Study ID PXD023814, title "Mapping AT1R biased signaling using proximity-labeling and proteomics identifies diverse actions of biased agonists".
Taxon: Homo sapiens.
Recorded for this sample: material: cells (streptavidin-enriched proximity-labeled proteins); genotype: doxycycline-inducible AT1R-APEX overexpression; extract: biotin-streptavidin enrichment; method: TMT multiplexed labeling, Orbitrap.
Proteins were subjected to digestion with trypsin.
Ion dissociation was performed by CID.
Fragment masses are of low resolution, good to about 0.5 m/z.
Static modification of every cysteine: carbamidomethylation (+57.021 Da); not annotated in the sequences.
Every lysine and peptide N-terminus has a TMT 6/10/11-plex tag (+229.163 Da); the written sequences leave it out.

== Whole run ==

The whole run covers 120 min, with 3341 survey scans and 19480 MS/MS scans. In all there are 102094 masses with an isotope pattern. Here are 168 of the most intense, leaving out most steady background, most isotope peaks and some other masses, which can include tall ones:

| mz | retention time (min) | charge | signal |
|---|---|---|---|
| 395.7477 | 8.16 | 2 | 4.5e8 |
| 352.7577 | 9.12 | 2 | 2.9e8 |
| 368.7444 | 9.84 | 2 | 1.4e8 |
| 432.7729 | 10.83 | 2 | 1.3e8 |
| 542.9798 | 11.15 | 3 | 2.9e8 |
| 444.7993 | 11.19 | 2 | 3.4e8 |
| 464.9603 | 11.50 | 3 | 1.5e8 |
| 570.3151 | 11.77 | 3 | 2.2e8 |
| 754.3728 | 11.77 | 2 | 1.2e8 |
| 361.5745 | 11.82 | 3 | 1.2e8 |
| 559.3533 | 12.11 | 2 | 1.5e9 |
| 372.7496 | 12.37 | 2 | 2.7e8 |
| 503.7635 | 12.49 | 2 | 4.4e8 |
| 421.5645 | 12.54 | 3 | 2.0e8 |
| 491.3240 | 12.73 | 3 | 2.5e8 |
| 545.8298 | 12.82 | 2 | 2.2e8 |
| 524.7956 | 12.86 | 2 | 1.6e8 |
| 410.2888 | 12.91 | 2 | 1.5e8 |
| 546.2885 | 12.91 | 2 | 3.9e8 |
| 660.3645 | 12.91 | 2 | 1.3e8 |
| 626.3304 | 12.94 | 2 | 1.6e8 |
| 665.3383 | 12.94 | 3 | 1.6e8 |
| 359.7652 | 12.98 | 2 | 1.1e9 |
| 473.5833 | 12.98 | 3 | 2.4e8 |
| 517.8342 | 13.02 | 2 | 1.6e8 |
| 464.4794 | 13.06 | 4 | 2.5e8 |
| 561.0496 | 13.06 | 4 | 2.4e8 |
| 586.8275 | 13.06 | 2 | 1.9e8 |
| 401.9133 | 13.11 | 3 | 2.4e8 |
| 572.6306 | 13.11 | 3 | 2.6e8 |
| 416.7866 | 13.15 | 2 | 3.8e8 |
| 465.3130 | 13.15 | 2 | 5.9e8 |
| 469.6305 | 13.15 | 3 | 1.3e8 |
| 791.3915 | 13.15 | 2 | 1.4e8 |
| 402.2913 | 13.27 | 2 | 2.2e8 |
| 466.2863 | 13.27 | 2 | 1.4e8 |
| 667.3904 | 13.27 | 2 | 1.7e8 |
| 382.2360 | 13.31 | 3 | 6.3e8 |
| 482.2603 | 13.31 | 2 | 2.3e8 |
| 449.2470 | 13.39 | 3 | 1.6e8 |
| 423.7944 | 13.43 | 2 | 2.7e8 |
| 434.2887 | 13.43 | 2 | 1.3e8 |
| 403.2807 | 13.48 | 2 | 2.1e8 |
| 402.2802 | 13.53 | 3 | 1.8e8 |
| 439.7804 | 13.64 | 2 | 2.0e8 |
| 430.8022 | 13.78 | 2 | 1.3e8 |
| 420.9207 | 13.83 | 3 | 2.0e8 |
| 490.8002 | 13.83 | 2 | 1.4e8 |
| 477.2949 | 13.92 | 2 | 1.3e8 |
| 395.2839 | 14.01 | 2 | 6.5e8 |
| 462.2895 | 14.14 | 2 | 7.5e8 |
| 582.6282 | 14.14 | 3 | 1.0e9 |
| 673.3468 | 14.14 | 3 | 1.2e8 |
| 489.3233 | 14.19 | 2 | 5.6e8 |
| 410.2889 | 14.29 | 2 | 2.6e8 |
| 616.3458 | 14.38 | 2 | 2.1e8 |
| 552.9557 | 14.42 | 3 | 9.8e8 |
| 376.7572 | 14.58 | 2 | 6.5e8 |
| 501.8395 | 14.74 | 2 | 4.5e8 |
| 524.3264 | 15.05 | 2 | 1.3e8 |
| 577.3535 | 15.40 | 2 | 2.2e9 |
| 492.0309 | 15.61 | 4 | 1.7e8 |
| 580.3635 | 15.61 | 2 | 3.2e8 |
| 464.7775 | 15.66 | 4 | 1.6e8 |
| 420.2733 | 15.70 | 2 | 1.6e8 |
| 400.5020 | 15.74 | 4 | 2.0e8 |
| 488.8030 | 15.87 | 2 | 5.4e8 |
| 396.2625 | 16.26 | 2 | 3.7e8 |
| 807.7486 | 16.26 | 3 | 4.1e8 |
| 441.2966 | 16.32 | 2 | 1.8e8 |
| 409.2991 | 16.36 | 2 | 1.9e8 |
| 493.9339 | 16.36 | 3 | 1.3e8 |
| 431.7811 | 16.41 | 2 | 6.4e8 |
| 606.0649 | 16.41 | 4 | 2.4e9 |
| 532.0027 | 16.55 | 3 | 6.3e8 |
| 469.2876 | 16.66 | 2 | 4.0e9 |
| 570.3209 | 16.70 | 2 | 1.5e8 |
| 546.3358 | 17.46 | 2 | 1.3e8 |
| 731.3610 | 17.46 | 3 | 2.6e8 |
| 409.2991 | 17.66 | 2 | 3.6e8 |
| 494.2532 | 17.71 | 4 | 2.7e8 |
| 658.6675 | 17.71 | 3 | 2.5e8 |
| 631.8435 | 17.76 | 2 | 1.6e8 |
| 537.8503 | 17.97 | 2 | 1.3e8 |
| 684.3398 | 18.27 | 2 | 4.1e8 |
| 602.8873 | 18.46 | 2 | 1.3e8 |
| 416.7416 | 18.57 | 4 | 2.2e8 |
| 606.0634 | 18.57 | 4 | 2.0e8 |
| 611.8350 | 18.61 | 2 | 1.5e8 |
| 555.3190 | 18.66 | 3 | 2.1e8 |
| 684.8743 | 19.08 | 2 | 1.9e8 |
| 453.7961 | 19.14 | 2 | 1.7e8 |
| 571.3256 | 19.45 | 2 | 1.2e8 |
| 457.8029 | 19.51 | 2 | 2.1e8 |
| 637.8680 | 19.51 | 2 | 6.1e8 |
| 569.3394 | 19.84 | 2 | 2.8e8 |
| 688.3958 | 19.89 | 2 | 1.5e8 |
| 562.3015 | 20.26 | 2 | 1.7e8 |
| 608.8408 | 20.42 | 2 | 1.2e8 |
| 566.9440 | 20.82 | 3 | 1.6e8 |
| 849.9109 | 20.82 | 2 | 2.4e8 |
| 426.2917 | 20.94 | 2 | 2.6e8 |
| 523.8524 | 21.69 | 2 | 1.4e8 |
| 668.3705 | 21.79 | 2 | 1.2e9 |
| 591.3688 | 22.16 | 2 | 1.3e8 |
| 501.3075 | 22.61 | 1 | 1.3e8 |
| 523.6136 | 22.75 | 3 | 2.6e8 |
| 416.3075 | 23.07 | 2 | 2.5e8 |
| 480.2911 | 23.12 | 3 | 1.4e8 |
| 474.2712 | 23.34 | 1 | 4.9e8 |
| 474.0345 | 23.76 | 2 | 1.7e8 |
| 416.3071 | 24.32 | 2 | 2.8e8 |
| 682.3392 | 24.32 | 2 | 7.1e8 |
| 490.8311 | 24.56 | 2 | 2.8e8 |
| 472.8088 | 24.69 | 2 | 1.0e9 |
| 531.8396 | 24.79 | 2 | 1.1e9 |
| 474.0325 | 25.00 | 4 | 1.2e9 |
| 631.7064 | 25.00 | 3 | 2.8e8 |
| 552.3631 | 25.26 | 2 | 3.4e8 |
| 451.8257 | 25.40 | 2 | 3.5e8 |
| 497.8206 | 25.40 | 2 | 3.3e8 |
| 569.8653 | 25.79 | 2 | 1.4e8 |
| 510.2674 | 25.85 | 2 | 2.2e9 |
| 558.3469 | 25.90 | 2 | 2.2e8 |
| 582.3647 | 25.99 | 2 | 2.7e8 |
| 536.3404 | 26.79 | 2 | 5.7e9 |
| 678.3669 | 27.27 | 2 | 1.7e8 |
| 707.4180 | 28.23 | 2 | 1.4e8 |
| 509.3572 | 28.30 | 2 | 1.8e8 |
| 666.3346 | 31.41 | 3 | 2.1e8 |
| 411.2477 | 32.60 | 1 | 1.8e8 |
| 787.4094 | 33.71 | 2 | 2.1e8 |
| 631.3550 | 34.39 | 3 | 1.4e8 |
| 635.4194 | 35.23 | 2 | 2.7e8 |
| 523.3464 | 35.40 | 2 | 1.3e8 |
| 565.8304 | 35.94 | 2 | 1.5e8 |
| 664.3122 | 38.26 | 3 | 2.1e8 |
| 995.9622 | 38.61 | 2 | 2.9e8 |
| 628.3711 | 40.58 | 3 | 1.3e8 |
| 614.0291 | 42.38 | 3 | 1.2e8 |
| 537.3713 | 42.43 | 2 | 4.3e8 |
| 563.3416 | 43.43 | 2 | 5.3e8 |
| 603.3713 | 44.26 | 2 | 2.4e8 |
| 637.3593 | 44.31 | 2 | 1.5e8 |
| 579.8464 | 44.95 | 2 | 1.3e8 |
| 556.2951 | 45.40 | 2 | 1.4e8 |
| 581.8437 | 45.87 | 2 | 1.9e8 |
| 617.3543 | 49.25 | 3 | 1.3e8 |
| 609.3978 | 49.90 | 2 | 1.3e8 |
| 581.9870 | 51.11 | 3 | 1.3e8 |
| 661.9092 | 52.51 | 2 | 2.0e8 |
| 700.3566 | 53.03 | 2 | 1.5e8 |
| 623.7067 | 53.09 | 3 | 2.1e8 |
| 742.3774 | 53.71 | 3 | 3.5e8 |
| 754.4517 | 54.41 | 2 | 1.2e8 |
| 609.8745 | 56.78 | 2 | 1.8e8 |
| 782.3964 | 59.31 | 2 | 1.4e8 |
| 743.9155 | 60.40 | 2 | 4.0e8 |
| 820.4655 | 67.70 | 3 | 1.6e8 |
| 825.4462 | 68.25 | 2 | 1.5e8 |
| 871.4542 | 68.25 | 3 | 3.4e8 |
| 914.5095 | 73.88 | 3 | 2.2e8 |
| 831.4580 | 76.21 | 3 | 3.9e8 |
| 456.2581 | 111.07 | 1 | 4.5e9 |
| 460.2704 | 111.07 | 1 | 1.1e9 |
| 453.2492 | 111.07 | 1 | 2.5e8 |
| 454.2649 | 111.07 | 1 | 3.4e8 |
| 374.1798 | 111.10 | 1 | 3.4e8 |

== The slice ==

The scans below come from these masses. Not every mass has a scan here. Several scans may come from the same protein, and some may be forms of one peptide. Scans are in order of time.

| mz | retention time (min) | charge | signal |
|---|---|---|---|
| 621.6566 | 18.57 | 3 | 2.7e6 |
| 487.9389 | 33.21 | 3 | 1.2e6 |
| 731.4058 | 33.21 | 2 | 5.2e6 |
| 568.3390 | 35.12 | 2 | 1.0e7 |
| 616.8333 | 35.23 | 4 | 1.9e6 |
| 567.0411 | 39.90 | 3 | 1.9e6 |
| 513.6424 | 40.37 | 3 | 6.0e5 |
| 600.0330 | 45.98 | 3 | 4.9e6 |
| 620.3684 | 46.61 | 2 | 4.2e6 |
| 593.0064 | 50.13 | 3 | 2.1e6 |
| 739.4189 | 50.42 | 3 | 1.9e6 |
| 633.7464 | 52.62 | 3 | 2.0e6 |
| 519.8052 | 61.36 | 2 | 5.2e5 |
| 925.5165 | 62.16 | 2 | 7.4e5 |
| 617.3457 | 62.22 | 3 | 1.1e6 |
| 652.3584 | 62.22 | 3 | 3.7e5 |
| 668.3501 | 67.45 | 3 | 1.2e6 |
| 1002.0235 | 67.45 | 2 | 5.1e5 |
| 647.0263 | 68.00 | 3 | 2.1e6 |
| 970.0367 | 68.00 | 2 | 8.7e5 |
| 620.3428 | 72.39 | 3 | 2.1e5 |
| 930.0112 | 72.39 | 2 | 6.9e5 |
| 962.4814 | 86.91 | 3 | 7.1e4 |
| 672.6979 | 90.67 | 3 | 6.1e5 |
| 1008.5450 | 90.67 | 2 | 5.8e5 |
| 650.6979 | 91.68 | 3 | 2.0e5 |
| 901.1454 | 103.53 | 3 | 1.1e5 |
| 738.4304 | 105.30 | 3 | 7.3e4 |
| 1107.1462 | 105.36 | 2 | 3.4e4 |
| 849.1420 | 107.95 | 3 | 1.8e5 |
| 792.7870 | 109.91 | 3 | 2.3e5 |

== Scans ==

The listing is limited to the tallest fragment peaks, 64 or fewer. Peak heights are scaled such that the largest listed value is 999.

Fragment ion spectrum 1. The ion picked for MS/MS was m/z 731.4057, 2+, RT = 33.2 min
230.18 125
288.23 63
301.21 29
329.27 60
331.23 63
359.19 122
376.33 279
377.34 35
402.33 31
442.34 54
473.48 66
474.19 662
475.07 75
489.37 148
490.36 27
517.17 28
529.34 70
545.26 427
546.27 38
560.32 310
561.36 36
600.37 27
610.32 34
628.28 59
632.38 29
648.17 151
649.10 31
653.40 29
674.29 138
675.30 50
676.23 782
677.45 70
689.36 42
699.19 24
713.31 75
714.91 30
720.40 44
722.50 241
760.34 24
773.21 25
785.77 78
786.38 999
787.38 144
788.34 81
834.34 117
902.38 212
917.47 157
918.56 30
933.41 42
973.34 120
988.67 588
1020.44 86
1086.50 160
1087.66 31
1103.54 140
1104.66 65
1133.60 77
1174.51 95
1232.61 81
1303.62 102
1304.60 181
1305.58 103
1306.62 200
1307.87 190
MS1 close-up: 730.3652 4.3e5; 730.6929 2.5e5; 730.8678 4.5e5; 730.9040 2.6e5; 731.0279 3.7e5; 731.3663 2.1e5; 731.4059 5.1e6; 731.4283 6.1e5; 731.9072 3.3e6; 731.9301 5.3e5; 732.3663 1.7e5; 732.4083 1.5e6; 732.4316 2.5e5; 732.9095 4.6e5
Proposed sequence: EDAMPEALK (99%)
Marked peaks: 786.38 y5+, 676.23 b4+, 474.19 b2+, 988.67 y7+, 545.26 b3+, 560.32 y3+, 376.33 y1+, 722.50 p-H2O++, 902.38 b6+, 1086.50 b8+, 917.47 y6+, 489.37 y2+, 787.38 y5+ iso1, 1103.54 y8+, 359.19 b1+, 973.34 b7+, 475.07 b2+ iso1, 1104.66 y8+ iso1, 331.23 a1+, 689.36 y4+, 546.27 b3+ iso1, 561.36 y3+ iso1, 377.34 y1+ iso1, 1087.66 b8+ iso1, 918.56 y6+ iso1, 517.17 a3+, 490.36 y2+ iso1, 773.21 b5+

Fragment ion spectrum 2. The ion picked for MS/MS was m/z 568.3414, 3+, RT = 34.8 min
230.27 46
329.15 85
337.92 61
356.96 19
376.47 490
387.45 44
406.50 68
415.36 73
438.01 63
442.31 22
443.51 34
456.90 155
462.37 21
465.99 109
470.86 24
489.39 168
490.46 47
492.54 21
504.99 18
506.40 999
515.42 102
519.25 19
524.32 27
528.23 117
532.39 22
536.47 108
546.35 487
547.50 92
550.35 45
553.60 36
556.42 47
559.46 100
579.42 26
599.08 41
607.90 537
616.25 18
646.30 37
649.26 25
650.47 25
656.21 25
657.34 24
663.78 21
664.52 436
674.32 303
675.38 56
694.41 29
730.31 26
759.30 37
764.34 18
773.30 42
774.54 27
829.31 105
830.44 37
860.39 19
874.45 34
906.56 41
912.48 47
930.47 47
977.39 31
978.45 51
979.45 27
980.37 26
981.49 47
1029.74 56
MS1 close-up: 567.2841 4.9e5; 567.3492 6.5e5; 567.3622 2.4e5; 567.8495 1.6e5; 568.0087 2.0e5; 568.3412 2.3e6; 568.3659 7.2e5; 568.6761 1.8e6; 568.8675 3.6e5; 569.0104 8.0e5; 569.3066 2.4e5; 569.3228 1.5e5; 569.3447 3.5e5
Proposed sequence: SPTNTVTVQGLK (99%)
Marked peaks: 506.40 b8-H2O++, 607.90 b10++, 376.47 y1+, 546.35 y3+, 664.52 b11++, 674.32 y4+, 489.39 y2+, 456.90 b7-H2O++, 465.99 b7++, 829.31 b6+, 515.42 b3+ or b8++, 547.50 y3+ iso1, 415.36 b6++, 438.01 y6++, 675.38 y4+ iso1, 1029.74 b8+, 490.46 y2+ iso1, 930.47 b7+, 830.44 b6+ iso1, 874.45 y6+, 579.42 b9++, 730.31 b5+

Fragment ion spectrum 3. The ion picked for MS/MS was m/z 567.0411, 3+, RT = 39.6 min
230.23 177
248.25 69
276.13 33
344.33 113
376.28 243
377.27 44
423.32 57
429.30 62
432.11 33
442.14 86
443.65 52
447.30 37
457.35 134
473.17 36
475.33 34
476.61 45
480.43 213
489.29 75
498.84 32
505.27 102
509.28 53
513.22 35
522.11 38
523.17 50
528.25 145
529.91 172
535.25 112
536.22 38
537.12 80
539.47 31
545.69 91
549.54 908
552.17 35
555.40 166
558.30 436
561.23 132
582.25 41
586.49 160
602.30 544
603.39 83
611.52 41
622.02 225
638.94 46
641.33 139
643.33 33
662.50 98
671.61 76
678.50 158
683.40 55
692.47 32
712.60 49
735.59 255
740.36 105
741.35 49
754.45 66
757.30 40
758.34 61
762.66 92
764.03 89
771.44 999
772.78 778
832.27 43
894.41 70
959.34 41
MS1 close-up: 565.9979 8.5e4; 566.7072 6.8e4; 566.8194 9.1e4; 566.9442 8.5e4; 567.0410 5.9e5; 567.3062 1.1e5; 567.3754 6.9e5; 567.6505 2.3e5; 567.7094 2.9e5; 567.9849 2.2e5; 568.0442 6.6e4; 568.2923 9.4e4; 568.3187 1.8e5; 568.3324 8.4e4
Proposed sequence: NLALVKPEK (99%)
Marked peaks: 549.54 b6++, 602.30 y3+, 376.28 y1+, 622.02 y7++, 480.43 y4++, 529.91 y5++, 586.49 y6++, 678.50 y8++, 528.25 b3+, 641.33 b4+, 457.35 b2+, 561.23 p-H2O+++, 740.36 b5+, 505.27 y2+, 662.50 b8++, 603.39 y3+ iso1, 429.30 a2+, 741.35 b5+ iso1, 377.27 y1+ iso1

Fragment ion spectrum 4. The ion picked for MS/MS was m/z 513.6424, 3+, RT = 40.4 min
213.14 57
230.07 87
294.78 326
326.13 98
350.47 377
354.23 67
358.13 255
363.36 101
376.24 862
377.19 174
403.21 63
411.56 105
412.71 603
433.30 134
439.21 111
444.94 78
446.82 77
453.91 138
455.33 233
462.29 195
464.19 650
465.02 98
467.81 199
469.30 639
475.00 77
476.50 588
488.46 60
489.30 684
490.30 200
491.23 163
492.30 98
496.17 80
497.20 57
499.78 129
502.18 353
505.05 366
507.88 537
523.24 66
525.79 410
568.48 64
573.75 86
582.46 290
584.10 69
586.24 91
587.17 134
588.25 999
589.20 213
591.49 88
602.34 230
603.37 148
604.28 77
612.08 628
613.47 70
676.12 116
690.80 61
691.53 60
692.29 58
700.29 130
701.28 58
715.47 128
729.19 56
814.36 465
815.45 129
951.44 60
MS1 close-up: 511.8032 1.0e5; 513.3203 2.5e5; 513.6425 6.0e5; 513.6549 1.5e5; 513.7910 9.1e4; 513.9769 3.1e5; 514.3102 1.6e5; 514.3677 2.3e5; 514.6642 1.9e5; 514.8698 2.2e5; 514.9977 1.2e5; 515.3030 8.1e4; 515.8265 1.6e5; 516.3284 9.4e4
Proposed sequence: MNHPDLLIK (99%)
Marked peaks: 376.24 y1+, 489.30 y2+, 464.19 y6++, 469.30 b6++, 612.08 b3+, 412.71 b5++, 507.88 p-H2O+++, 525.79 b7++, 582.46 b8++, 358.13 y4++ or y1-H2O+, 602.34 y3+, 490.30 y2+ iso1, 377.19 y1+ iso1, 715.47 y4+, 475.00 b2+

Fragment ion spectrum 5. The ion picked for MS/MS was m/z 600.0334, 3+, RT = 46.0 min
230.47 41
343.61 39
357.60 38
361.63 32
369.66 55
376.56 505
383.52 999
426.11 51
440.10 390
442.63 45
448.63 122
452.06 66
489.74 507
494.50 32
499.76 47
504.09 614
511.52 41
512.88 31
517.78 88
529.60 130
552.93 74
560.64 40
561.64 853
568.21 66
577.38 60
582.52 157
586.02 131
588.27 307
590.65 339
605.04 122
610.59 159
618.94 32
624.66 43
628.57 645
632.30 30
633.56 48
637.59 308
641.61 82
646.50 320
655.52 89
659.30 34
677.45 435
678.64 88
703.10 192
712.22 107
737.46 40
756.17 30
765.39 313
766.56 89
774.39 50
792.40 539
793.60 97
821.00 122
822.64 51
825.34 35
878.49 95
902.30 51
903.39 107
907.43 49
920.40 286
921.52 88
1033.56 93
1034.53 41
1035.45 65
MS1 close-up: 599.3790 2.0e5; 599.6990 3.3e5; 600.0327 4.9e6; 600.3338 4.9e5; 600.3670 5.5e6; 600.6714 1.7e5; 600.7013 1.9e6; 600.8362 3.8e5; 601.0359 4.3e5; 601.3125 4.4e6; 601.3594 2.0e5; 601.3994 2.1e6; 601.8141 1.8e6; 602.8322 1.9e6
Proposed sequence: IVSVHLQDSTLK (99%)
Marked peaks: 383.52 b5++, 561.64 b8++, 628.57 b4+, 504.09 b7++, 792.40 y5+, 489.74 y2+, 376.56 y1+, 677.45 y4+, 440.10 b6++, 590.65 y3+, 646.50 b10-H2O++, 765.39 b5+, 920.40 y6+, 703.10 b11-H2O++, 610.59 b4-H2O+, 586.02 y8++, 529.60 b3+, 605.04 b9++, 712.22 b11++, 793.60 y5+ iso1, 878.49 b6+, 1033.56 y7+, 766.56 b5+ iso1, 655.52 b10++, 517.78 y7++, 678.64 y4+ iso1, 921.52 y6+ iso1, 442.63 b2+, 511.52 b3-H2O+, 1034.53 y7+ iso1

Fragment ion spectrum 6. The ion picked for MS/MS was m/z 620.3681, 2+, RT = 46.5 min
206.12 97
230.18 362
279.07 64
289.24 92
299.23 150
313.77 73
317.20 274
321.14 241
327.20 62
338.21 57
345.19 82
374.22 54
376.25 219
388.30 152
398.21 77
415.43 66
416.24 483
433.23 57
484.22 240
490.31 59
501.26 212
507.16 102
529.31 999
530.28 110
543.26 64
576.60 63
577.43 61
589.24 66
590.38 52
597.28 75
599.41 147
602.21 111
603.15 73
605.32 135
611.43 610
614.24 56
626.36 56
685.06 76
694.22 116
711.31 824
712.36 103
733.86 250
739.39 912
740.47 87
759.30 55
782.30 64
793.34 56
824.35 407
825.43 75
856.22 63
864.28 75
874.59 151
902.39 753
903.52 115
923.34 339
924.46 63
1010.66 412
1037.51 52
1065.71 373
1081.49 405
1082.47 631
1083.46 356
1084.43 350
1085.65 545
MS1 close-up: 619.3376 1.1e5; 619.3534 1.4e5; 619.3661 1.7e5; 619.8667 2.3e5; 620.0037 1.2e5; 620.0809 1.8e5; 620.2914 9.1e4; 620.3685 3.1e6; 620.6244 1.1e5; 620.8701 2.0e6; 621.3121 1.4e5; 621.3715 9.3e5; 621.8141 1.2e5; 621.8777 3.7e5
Proposed sequence: SVLPLYYR (99%)
Marked peaks: 529.31 b3+, 739.39 b5+, 711.31 y5+, 902.39 b6+, 611.43 p-H2O++, 416.24 b2+, 824.35 y6+, 1065.71 b7+, 923.34 y7+, 317.20 b1+, 321.14 y2-NH3+, 484.22 y3-NH3+, 501.26 y3+ or a3+, 388.30 a2+, 874.59 a6+, 694.22 y5-NH3+, 903.52 b6+ iso1, 530.28 b3+ iso1, 712.36 y5+ iso1, 289.24 a1+, 740.47 b5+ iso1, 398.21 b2-H2O+, 597.28 y4-NH3+, 825.43 y6+ iso1, 924.46 y7+ iso1, 338.21 y2+, 626.36 b4+, 614.24 y4+, 1037.51 a7+

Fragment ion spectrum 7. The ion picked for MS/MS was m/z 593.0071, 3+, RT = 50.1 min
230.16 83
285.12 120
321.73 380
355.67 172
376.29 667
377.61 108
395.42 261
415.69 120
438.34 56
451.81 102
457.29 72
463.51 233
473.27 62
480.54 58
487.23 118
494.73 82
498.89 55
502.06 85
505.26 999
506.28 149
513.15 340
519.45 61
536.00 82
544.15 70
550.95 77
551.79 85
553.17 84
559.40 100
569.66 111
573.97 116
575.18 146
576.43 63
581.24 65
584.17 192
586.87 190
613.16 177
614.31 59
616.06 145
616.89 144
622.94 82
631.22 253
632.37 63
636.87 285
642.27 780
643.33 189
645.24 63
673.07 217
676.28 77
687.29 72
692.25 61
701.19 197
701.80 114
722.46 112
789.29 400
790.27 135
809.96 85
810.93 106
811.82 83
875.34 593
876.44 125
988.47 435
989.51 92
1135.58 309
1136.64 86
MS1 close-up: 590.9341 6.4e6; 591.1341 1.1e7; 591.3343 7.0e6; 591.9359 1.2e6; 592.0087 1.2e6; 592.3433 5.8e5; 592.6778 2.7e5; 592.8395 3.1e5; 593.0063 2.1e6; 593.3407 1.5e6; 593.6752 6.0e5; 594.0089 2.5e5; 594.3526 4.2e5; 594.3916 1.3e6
Proposed sequence: NLSSPFIFHEK (99%)
Marked peaks: 505.26 y2+, 642.27 y3+, 376.29 y1+, 875.34 b6+, 988.47 b7+, 789.29 y4+, 321.73 y3++, 1135.58 b8+, 636.87 b9++, 631.22 b4+, 701.19 b10++, 586.87 p-H2O+++, 643.33 y3+ iso1, 613.16 b4-H2O+, 355.67 b5-H2O++, 506.28 y2+ iso1, 790.27 y4+ iso1, 876.44 b6+ iso1, 487.23 y2-H2O+, 573.97 y7++, 451.81 y5++, 559.40 b8-H2O++, 989.51 b7+ iso1, 1136.64 b8+ iso1, 494.73 b7++, 457.29 b2+, 544.15 b3+, 632.37 b4+ iso1, 692.25 b10-H2O++, 438.34 b6++

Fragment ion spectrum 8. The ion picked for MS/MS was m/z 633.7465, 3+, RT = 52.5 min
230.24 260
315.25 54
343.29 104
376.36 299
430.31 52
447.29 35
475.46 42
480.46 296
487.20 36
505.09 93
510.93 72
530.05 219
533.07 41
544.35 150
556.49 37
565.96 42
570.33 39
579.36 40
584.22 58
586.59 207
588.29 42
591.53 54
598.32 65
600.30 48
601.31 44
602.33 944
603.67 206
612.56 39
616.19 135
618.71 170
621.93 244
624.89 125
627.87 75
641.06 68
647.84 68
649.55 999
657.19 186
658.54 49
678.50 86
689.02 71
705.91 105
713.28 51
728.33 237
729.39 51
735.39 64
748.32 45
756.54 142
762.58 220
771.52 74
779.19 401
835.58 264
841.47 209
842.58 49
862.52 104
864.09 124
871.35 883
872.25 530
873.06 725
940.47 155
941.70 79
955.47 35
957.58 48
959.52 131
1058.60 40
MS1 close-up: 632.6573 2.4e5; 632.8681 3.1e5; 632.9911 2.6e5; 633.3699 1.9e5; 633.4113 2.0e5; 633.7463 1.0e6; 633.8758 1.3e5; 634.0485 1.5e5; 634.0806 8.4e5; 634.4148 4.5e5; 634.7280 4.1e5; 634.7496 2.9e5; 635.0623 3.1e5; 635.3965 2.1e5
Against scan 3, this peptide measures about 200.12 Da heavier. Shared peaks include that scan's y2+, y3+, y4++, y5++, y6++, y7++ and y8++. Moved by the same mass, divided by the ion's charge: scan 3's b2+ to 657.19 (b4+ here), b3+ to 728.33 (b5+ here), b4+ to 841.47 (b6+ here), b5+ to 940.47 (b7+ here), b6++ to 649.55 (b8++ here).
Proposed sequence: LSNLALVKPEK (99%)
Marked peaks: 649.55 b8++, 602.33 y3+, 779.19 y10++, 480.46 y4++, 621.93 y7++, 728.33 b5+, 762.58 b10++, 530.05 y5++, 841.47 b6+, 586.59 y6++, 657.19 b4+, 940.47 b7+, 544.35 b3+, 959.52 y4+, 343.29 b1+, 505.09 y2+, 678.50 y8++, 735.39 y9++, 584.22 y3-H2O+, 315.25 a1+, 430.31 b2+, 729.39 b5+ iso1, 842.58 b6+ iso1, 1058.60 y5+, 487.20 y2-H2O+

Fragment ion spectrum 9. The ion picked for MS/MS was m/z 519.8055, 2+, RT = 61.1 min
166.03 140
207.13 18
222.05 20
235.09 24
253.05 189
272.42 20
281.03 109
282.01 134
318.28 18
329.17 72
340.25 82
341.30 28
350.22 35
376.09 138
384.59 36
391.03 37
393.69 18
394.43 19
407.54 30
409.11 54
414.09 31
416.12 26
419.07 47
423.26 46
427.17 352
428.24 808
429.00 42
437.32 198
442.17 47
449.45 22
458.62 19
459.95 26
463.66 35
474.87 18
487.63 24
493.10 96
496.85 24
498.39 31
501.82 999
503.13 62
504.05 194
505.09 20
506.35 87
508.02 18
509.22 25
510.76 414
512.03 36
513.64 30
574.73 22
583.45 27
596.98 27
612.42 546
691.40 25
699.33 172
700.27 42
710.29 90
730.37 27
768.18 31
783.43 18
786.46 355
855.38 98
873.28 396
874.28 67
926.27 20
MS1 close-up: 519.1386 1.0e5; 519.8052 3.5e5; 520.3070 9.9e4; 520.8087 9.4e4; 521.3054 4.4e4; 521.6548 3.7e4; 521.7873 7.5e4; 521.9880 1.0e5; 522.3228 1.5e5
Proposed sequence: VLGLSSSF (99%)
Marked peaks: 612.42 b4+, 510.76 p-H2O++, 873.28 b7+, 786.46 b6+, 427.17 y4+, 253.05 y2+, 699.33 b5+, 166.03 y1+, 855.38 b7-H2O+, 710.29 y7+, 340.25 y3+, 329.17 b1+, 874.28 b7+ iso1, 409.11 y4-H2O+, 442.17 b2+, 700.27 b5+ iso1, 235.09 y2-H2O+

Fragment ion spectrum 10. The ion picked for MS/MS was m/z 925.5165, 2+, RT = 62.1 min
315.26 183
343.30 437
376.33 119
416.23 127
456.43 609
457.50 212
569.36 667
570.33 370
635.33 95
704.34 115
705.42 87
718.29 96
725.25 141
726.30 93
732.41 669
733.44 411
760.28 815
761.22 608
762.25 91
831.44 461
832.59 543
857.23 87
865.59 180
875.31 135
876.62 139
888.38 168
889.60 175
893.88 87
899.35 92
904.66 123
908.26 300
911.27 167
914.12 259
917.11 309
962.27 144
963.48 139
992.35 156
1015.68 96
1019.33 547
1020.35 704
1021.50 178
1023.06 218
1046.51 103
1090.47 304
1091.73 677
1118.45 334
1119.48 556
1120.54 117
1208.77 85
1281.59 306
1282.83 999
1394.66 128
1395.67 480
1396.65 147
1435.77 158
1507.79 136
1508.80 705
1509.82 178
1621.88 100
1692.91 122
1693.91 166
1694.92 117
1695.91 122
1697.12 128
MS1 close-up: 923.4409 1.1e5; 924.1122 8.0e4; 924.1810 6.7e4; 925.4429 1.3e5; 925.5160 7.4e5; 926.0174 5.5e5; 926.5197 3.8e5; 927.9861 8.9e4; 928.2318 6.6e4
Proposed sequence: ILLYVGSDSQEALGR (99%)
Marked peaks: 760.28 y7+, 732.41 b4+, 569.36 b3+, 456.43 b2+, 1019.33 y10+, 831.44 b5+, 343.30 b1+, 733.44 b4+ iso1, 1118.45 y11+, 1281.59 y12+, 1090.47 b8+, 457.50 b2+ iso1, 315.26 a1+, 888.38 b6+, 962.27 y9+, 1507.79 y14+, 875.31 y8+, 1394.66 y13+, 416.23 y4+, 704.34 a4+

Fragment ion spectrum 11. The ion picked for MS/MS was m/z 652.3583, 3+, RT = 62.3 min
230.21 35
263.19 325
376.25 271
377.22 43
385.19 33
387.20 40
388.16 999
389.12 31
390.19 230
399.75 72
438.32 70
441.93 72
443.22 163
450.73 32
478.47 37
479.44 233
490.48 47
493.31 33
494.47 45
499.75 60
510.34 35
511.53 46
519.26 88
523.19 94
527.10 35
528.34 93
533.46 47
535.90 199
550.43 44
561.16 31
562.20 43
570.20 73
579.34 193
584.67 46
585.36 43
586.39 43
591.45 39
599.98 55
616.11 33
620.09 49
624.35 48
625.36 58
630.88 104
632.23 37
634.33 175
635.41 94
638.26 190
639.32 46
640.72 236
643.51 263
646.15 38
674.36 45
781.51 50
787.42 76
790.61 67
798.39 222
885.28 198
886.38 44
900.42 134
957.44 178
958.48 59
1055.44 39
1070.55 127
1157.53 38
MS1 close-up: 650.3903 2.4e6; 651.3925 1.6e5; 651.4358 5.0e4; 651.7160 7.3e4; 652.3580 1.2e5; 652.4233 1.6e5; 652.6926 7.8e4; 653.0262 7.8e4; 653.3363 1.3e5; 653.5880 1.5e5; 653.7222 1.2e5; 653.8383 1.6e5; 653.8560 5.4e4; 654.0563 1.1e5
Proposed sequence: EILTTLGLSCDM[Oxidation]K (99%)
Marked peaks: 376.25 y1+, 479.44 b7++, 798.39 y4+, 535.90 b8++, 885.28 y5+, 579.34 b9++, 638.26 y3+, 957.44 b7+, 443.22 y5++, 900.42 b6+, 1070.55 b8+, 523.19 y2+, 528.34 y7++, 519.26 y7-H2O++, 787.42 b5+, 570.20 b9-H2O++, 499.75 y6++, 958.48 b7+ iso1, 639.32 y3+ iso1, 584.67 y8++, 886.38 y5+ iso1, 377.22 y1+ iso1, 585.36 b3+, 1055.44 y7+, 1157.53 b9+, 450.73 b6++

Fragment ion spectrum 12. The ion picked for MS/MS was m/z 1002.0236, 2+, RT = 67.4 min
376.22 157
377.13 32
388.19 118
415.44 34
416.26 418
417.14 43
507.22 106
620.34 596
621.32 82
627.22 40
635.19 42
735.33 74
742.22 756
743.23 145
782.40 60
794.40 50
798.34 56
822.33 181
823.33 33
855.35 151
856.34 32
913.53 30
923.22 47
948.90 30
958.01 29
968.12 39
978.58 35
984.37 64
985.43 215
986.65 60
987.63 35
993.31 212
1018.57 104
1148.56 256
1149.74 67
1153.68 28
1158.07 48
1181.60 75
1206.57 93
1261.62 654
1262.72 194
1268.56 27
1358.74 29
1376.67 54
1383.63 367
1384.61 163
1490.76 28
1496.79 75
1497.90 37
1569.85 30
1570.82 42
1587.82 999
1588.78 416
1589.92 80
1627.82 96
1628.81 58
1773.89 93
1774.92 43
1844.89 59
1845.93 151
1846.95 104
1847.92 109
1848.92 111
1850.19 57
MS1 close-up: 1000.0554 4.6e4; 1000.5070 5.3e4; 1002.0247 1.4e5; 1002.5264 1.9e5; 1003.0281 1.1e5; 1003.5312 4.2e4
Proposed sequence: WPNDIYYSDLMK (99%)
Marked peaks: 1587.82 y11+, 742.22 b4+, 1261.62 y8+, 620.34 y3+, 416.26 b1+, 1588.78 y11+ iso1, 1383.63 b9+, 1148.56 y7+, 985.43 y6+, 993.31 p-H2O++, 1262.72 y8+ iso1, 822.33 y5+, 1384.61 b9+ iso1, 376.22 y1+, 855.35 b5+, 743.23 b4+ iso1, 388.19 a1+, 507.22 y2+, 1018.57 b6+, 1627.82 b11+, 621.32 y3+ iso1, 1181.60 b7+, 1496.79 b10+, 735.33 y4+, 1149.74 y7+ iso1, 1628.81 b11+ iso1, 1376.67 y9+, 794.40 y11++, 417.14 b1+ iso1, 1570.82 y11-NH3+, 627.22 b3+, 1497.90 b10+ iso1, 823.33 y5+ iso1, 377.13 y1+ iso1, 856.34 b5+ iso1, 1569.85 y11-H2O+, 1358.74 y9-H2O+, 1490.76 y10+, 1153.68 a7+, 1268.56 b8+

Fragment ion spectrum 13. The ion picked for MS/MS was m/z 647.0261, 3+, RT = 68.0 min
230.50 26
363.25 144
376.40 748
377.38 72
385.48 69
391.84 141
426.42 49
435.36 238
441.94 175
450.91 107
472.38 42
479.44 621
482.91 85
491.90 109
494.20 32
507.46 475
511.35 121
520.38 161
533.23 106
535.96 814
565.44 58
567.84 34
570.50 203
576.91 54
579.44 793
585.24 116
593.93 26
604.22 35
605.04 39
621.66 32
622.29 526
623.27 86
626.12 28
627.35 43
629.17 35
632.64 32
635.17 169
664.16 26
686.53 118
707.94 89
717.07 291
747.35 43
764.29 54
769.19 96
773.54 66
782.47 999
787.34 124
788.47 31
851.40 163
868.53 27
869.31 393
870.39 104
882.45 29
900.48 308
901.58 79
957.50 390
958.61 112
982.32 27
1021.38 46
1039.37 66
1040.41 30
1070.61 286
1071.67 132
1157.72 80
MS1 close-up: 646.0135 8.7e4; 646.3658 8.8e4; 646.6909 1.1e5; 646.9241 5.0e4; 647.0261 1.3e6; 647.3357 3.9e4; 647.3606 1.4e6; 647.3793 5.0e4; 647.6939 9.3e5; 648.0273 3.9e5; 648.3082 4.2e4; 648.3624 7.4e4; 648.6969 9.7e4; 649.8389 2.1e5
Against scan 11, the neutral mass is about 16.00 Da lighter. Shared peaks include scan 11's b6++, b7+, b7++, b8+, b8++, b9+, b9++ and y1+. Moved by the same mass, divided by the ion's charge: scan 11's y2+ to 507.46, y3+ to 622.29, y5+ to 869.31, y5++ to 435.36, y6++ to 491.90.
Proposed sequence: EILTTLGLSCDMK (99%)
Marked peaks: 782.47 y4+ or b12++, 535.96 b8++, 579.44 b9++, 376.40 y1+, 479.44 b7++, 622.29 y3+, 507.46 y2+, 869.31 y5+, 957.50 b7+, 900.48 b6+, 717.07 b11++, 1070.61 b8+, 435.36 y5++, 570.50 b9-H2O++, 441.94 b6-H2O++, 851.40 y5-H2O+, 520.38 y7++, 391.84 y4++, 1071.67 b8+ iso1, 787.34 b5+, 511.35 y7-H2O++, 686.53 b4+, 585.24 b3+, 958.61 b7+ iso1, 491.90 y6++, 450.91 b6++, 870.39 y5+ iso1, 707.94 b11-H2O++, 623.27 y3+ iso1, 482.91 y6-H2O++, 1157.72 b9+, 901.58 b6+ iso1, 377.38 y1+ iso1, 773.54 b12-H2O++, 1039.37 y7+, 576.91 y8++, 764.29 y4-H2O+, 627.35 y9++, 472.38 b2+, 604.22 y3-H2O+, 567.84 y8-H2O++, 788.47 b5+ iso1, 1040.41 y7+ iso1, 882.45 b6-H2O+, 982.32 y6+

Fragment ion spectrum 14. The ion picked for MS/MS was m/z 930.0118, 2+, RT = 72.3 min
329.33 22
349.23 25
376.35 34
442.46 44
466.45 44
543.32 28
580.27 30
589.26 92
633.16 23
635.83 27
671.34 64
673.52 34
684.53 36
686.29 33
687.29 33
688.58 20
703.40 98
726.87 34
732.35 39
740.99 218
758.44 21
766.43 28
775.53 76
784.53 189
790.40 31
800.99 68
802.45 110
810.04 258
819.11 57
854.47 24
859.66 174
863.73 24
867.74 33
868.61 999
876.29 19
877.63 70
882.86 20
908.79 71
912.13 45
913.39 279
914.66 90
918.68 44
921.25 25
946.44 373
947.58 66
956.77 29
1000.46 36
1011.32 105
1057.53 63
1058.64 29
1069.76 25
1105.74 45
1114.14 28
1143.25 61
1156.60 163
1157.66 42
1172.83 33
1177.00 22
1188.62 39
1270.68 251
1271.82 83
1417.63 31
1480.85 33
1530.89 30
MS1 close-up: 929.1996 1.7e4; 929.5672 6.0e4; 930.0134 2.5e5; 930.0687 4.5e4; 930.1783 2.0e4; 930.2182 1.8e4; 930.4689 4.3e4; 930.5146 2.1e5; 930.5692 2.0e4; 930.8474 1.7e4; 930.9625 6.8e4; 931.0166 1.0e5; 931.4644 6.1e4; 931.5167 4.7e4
Proposed sequence: VLTQMGSPLNPISSVS (99%)
Marked peaks: 946.44 b7+, 913.39 y9+, 1270.68 b10+, 784.53 b5-H2O+, 1156.60 b9+, 802.45 b5+, 703.40 y7+, 589.26 y6+, 1271.82 b10+ iso1, 947.58 b7+ iso1, 671.34 b4+, 1057.53 y11+, 1157.66 b9+ iso1, 1188.62 y12+, 1000.46 y10+, 1480.85 b12+, 686.29 y7-NH3+, 1417.63 y14+, 1530.89 y15+, 1058.64 y11+ iso1, 543.32 b3+, 329.33 b1+

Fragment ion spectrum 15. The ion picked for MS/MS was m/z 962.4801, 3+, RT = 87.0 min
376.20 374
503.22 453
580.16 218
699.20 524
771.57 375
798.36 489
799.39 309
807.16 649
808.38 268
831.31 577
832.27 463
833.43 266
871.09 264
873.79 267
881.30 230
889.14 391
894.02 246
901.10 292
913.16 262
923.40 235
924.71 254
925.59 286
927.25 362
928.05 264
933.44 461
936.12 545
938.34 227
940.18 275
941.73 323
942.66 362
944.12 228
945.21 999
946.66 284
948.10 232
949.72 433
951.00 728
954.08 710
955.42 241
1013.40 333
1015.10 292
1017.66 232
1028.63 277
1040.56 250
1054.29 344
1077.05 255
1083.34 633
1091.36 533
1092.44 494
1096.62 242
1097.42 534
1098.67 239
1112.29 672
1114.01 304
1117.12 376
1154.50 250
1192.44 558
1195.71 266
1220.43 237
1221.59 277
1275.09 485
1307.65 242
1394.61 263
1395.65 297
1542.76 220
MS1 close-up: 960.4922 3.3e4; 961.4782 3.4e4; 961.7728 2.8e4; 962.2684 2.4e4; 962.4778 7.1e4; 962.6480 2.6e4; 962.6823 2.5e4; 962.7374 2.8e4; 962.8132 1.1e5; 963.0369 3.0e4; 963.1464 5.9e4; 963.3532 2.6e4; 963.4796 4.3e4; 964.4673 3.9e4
Proposed sequence: CIPVVTNMEAFSSEHFNLEIYR (99%)
Marked peaks: 954.08 y7+, 807.16 y6+, 1192.44 y20++, 1097.42 b17++, 1091.36 y8+, 699.20 b4+, 798.36 b5+, 1275.09 b20++, 503.22 b2+, 771.57 y12++, 1013.40 b7+, 799.39 b5+ iso1, 871.09 y14++, 1394.61 y11+, 1307.65 y10+, 1220.43 y9+, 881.30 b6-H2O+, 580.16 y4+

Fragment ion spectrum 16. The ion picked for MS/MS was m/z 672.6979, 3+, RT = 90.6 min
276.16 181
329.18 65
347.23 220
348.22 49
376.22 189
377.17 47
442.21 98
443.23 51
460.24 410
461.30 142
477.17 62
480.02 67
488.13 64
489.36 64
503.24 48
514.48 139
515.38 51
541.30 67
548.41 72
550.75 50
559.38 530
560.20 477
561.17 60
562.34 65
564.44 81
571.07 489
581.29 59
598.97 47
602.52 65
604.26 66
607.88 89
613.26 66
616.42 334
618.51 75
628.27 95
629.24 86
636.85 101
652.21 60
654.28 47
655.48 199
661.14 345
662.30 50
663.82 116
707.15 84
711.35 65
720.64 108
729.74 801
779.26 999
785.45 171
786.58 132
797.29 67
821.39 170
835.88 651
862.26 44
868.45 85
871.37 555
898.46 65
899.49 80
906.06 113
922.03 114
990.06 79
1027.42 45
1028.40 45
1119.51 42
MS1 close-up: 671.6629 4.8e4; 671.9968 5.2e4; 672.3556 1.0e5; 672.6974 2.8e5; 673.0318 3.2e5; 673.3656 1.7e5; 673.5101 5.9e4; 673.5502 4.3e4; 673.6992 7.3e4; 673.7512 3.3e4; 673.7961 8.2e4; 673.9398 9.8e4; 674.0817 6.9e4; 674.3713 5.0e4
Proposed sequence: DPWTDNCLLLVIATR (99%)
Marked peaks: 779.26 b11++, 729.74 b10++, 835.88 b12++, 871.37 b13++, 559.38 y5+, 460.24 y4+, 616.42 b8++, 347.23 y3+, 655.48 y6-NH3+, 276.16 y2+, 785.45 y7+, 461.30 y4+ iso1, 663.82 b9-H2O++, 720.64 b10-H2O++, 442.21 b2+, 628.27 b3+, 541.30 y5-H2O+, 329.18 y3-H2O+, 711.35 b4-H2O+, 898.46 y8+, 550.75 b7-H2O++

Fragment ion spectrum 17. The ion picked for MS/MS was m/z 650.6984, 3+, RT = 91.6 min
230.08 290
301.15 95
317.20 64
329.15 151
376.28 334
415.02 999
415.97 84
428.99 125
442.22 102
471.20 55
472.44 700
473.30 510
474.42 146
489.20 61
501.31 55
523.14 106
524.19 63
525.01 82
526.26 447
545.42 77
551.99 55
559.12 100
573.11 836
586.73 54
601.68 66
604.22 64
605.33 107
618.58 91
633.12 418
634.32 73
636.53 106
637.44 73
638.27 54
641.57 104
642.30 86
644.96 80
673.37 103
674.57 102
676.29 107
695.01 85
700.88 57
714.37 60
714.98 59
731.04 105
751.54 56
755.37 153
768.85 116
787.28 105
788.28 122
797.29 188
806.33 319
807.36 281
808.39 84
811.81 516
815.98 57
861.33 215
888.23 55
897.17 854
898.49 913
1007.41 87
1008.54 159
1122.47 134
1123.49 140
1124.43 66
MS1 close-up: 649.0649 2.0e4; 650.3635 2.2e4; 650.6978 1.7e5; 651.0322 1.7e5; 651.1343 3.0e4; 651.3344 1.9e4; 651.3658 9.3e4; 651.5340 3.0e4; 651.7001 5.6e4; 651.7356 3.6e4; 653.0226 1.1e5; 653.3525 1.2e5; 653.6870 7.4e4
Proposed sequence: VIYAMAEDGLLFK plus a sodium ion in place of a proton (+21.982 Da), site not determined (90%)
Marked peaks: 573.11 b8++, 472.44 y6++, 811.81 y12++, 376.28 y1+, 806.33 y5+, 755.37 y11++, 329.15 b1+, 605.33 b3+, 676.29 b4+, 523.14 y2+, 673.37 y10++, 442.22 b2+, 301.15 a1+, 1007.41 b7+, 601.68 b9++, 714.37 b11++

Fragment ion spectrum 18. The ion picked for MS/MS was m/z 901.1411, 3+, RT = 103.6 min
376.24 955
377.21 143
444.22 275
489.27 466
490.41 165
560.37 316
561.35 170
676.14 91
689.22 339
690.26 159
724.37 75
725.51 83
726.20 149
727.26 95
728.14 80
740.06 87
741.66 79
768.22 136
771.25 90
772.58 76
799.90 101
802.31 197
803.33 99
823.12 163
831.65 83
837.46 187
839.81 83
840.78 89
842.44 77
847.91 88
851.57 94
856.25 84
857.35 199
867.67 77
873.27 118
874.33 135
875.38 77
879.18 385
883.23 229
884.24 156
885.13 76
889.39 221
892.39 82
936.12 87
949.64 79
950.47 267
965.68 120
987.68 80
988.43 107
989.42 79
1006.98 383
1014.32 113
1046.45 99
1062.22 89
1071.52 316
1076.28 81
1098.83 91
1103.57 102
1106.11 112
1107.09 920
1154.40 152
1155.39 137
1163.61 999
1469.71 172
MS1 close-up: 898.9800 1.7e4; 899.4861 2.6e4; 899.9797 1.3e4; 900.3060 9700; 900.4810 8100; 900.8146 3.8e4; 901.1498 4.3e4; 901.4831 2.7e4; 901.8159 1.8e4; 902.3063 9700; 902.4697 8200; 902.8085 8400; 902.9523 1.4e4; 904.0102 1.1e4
Proposed sequence: TIPDYTSFN[Deamidated]TVDEWLEAIK (90%)
Marked peaks: 1163.61 b18++, 376.24 y1+, 1107.09 b17++, 489.27 y2+, 1006.98 b15++, 689.22 y4+, 560.37 y3+, 1071.52 b16++, 444.22 b2+, 950.47 b14++, 857.35 b13++, 802.31 y5+ or b5-NH3+, 1469.71 b11+, 490.41 y2+ iso1, 690.26 y4+ iso1, 1154.40 b8+ or b18-H2O++, 377.21 y1+ iso1, 988.43 y6+, 847.91 y12++, 892.39 a6+

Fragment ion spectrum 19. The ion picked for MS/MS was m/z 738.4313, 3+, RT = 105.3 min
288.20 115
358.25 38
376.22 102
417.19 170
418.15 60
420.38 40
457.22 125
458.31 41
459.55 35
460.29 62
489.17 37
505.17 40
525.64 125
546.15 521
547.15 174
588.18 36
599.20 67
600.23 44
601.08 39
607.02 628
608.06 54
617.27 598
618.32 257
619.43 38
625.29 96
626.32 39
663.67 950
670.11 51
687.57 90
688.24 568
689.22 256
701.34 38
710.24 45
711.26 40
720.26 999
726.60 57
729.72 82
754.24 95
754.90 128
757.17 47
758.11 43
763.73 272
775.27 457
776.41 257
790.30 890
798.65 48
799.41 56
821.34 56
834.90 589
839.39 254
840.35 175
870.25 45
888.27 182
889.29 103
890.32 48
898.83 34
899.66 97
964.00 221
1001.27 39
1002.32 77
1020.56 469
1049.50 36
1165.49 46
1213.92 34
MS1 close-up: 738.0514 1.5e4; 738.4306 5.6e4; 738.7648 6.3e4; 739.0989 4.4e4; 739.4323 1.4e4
Proposed sequence: QVPALTPLYLLSAAEEIR (99%)
Marked peaks: 720.26 b11++ or b5-H2O+, 663.67 b10++, 607.02 b9++, 617.27 y5+, 834.90 b14++, 688.24 y6+, 546.15 y4+, 1020.56 b17++, 775.27 y7+, 763.73 b12++, 618.32 y5+ iso1, 776.41 y7+ iso1, 689.22 y6+ iso1, 839.39 b6+, 964.00 b16++, 888.27 y8+, 840.35 b6+ iso1, 547.15 y4+ iso1, 417.19 y3+, 754.90 b12-H2O++ or b12-NH3++, 457.22 b2+, 288.20 y2+, 889.29 y8+ iso1, 625.29 b4+, 687.57 y12++, 599.20 y5-H2O+, 418.15 y3+ iso1, 458.31 b2+ iso1, 626.32 b4+ iso1, 358.25 b1+, 1049.50 b8+, 898.83 b15++

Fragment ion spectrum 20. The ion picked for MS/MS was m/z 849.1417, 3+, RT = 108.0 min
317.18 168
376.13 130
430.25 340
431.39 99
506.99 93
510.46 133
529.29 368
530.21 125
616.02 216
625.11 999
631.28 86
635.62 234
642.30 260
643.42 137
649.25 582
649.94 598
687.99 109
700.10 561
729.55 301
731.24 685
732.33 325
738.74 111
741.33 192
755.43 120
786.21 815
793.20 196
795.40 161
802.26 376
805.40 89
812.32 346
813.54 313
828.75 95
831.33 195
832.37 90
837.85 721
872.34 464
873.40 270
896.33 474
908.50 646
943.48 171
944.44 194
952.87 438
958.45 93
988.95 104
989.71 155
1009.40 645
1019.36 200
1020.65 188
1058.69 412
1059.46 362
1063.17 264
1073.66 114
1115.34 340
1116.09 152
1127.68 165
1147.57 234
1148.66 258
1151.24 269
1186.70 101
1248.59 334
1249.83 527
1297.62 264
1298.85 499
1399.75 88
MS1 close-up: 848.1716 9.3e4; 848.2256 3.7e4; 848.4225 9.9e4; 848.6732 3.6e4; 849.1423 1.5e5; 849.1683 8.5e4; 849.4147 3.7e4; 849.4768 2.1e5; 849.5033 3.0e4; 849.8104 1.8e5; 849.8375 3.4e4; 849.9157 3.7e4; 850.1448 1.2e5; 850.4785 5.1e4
Proposed sequence: LLDGLMFQTPQEMGLIVIAAR (99%)
Marked peaks: 837.85 y15++, 1009.40 b16++, 649.25 y12++, 700.10 y13++, 896.33 b14++, 872.34 b6+, 952.87 b15++, 1058.69 b17++, 802.26 b12++, 529.29 y5+, 812.32 y8+, 1115.34 b18++, 430.25 y4+, 1248.59 b9+, 873.40 b6+ iso1, 1297.62 y12+, 642.30 y6+, 1147.57 b8+, 1019.36 b7+, 741.33 b5+, 943.48 y9+, 317.18 y3+, 795.40 y8-NH3+, 643.42 y6+ iso1, 530.21 y5+ iso1, 755.43 y7+, 431.39 y4+ iso1

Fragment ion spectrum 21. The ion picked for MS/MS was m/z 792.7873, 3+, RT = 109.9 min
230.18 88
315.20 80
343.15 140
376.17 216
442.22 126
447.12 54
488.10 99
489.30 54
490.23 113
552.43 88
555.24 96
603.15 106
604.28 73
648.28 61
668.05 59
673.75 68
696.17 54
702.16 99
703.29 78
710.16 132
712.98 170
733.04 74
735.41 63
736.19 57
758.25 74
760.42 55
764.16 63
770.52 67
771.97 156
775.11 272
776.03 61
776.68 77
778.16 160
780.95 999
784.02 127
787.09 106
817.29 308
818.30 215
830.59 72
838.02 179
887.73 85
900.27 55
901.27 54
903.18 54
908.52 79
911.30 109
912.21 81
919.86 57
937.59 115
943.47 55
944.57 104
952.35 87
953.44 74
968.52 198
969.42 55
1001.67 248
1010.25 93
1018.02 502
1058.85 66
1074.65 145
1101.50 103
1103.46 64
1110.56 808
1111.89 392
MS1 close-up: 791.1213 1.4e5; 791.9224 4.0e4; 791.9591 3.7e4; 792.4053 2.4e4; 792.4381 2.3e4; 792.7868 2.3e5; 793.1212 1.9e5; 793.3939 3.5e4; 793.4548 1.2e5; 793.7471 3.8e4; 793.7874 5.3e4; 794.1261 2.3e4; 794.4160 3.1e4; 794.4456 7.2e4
Proposed sequence: IVLFDTLLEEYSVLNK with a sodium ion in place of a proton (+21.982 Da) (unlocalised) (90%)
Marked peaks: 1018.02 y15++, 817.29 b5+, 376.17 y1+, 838.02 y12++ or b12++, 712.98 b10++, 343.15 b1+, 442.22 b2+, 490.23 y2+, 911.30 y13++, 555.24 b3+, 552.43 y7++, 952.35 y6+, 887.73 b13++, 315.20 a1+, 1103.46 y7+

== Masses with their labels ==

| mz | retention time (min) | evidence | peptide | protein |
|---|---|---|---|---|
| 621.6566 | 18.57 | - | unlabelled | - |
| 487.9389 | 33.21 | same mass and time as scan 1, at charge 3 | EDAMPEALK | FARP1 |
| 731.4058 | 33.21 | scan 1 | EDAMPEALK | FARP1 |
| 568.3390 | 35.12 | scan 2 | SPTNTVTVQGLK | EPHB2 |
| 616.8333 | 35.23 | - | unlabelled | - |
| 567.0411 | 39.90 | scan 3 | NLALVKPEK | PDCD5 |
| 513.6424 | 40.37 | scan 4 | MNHPDLLIK | TUT4 |
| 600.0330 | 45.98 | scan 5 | IVSVHLQDSTLK | HLCS |
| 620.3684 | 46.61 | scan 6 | SVLPLYYR | HLCS |
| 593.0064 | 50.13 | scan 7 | NLSSPFIFHEK | SLC7A2 |
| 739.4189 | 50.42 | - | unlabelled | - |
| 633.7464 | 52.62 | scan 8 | LSNLALVKPEK | PDCD5 |
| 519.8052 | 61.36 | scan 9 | VLGLSSSF | HLCS |
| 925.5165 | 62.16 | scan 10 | ILLYVGSDSQEALGR | HLCS |
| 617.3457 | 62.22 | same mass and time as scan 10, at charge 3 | ILLYVGSDSQEALGR | HLCS |
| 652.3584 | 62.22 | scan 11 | EILTTLGLSCDM[Oxidation]K | HLCS |
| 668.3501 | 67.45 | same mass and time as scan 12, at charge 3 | WPNDIYYSDLMK | HLCS |
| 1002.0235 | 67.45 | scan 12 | WPNDIYYSDLMK | HLCS |
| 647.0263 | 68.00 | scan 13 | EILTTLGLSCDMK | HLCS |
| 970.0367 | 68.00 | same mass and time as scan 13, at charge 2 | EILTTLGLSCDMK | HLCS |
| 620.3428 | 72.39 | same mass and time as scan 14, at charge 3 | VLTQMGSPLNPISSVS | SMAD5 |
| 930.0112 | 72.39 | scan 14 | VLTQMGSPLNPISSVS | SMAD5 |
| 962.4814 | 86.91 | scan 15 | CIPVVTNMEAFSSEHFNLEIYR | HLCS |
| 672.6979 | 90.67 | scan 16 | DPWTDNCLLLVIATR | HLCS |
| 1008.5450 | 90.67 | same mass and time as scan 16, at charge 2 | DPWTDNCLLLVIATR | HLCS |
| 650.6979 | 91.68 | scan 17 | VIYAMAEDGLLFK plus a sodium ion in place of a proton (+21.982 Da), site not determined | SLC7A2 (or a close relative) |
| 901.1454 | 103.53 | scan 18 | TIPDYTSFN[Deamidated]TVDEWLEAIK | EPHB2 |
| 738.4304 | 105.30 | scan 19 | QVPALTPLYLLSAAEEIR | HLCS |
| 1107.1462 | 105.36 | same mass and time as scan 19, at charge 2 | QVPALTPLYLLSAAEEIR | HLCS |
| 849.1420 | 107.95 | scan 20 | LLDGLMFQTPQEMGLIVIAAR | HLCS |
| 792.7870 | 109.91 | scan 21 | IVLFDTLLEEYSVLNK plus a sodium ion in place of a proton (+21.982 Da), site not determined | ZMPSTE24 |

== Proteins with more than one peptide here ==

- Scans 2 and 18: 2 peptides of Ephrin type-B receptor 2 (EPHB2, P29323). These scans cover residues 488-499 and 908-926 of its 1055 residues.
- Scans 3 and 8: 2 peptides of Programmed cell death protein 5 (PDCD5, O14737). These scans cover residues 56-66 of its 125 residues.
- Scans 5, 6, 9, 10, 11, 12, 13, 15, 16, 19 and 20: 10 peptides of Biotin--protein ligase (HLCS, P50747). These scans cover residues 16-27, 164-178, 208-222, 243-250, 366-396, 436-457, 481-501, 568-579 and 658-665 of its 726 residues.
- Scans 7 and 17: 2 peptides of Cationic amino acid transporter 2 (SLC7A2, P52569). These scans cover residues 363-375 and 644-654 of its 658 residues. 1 of the peptides could also come from a close relative.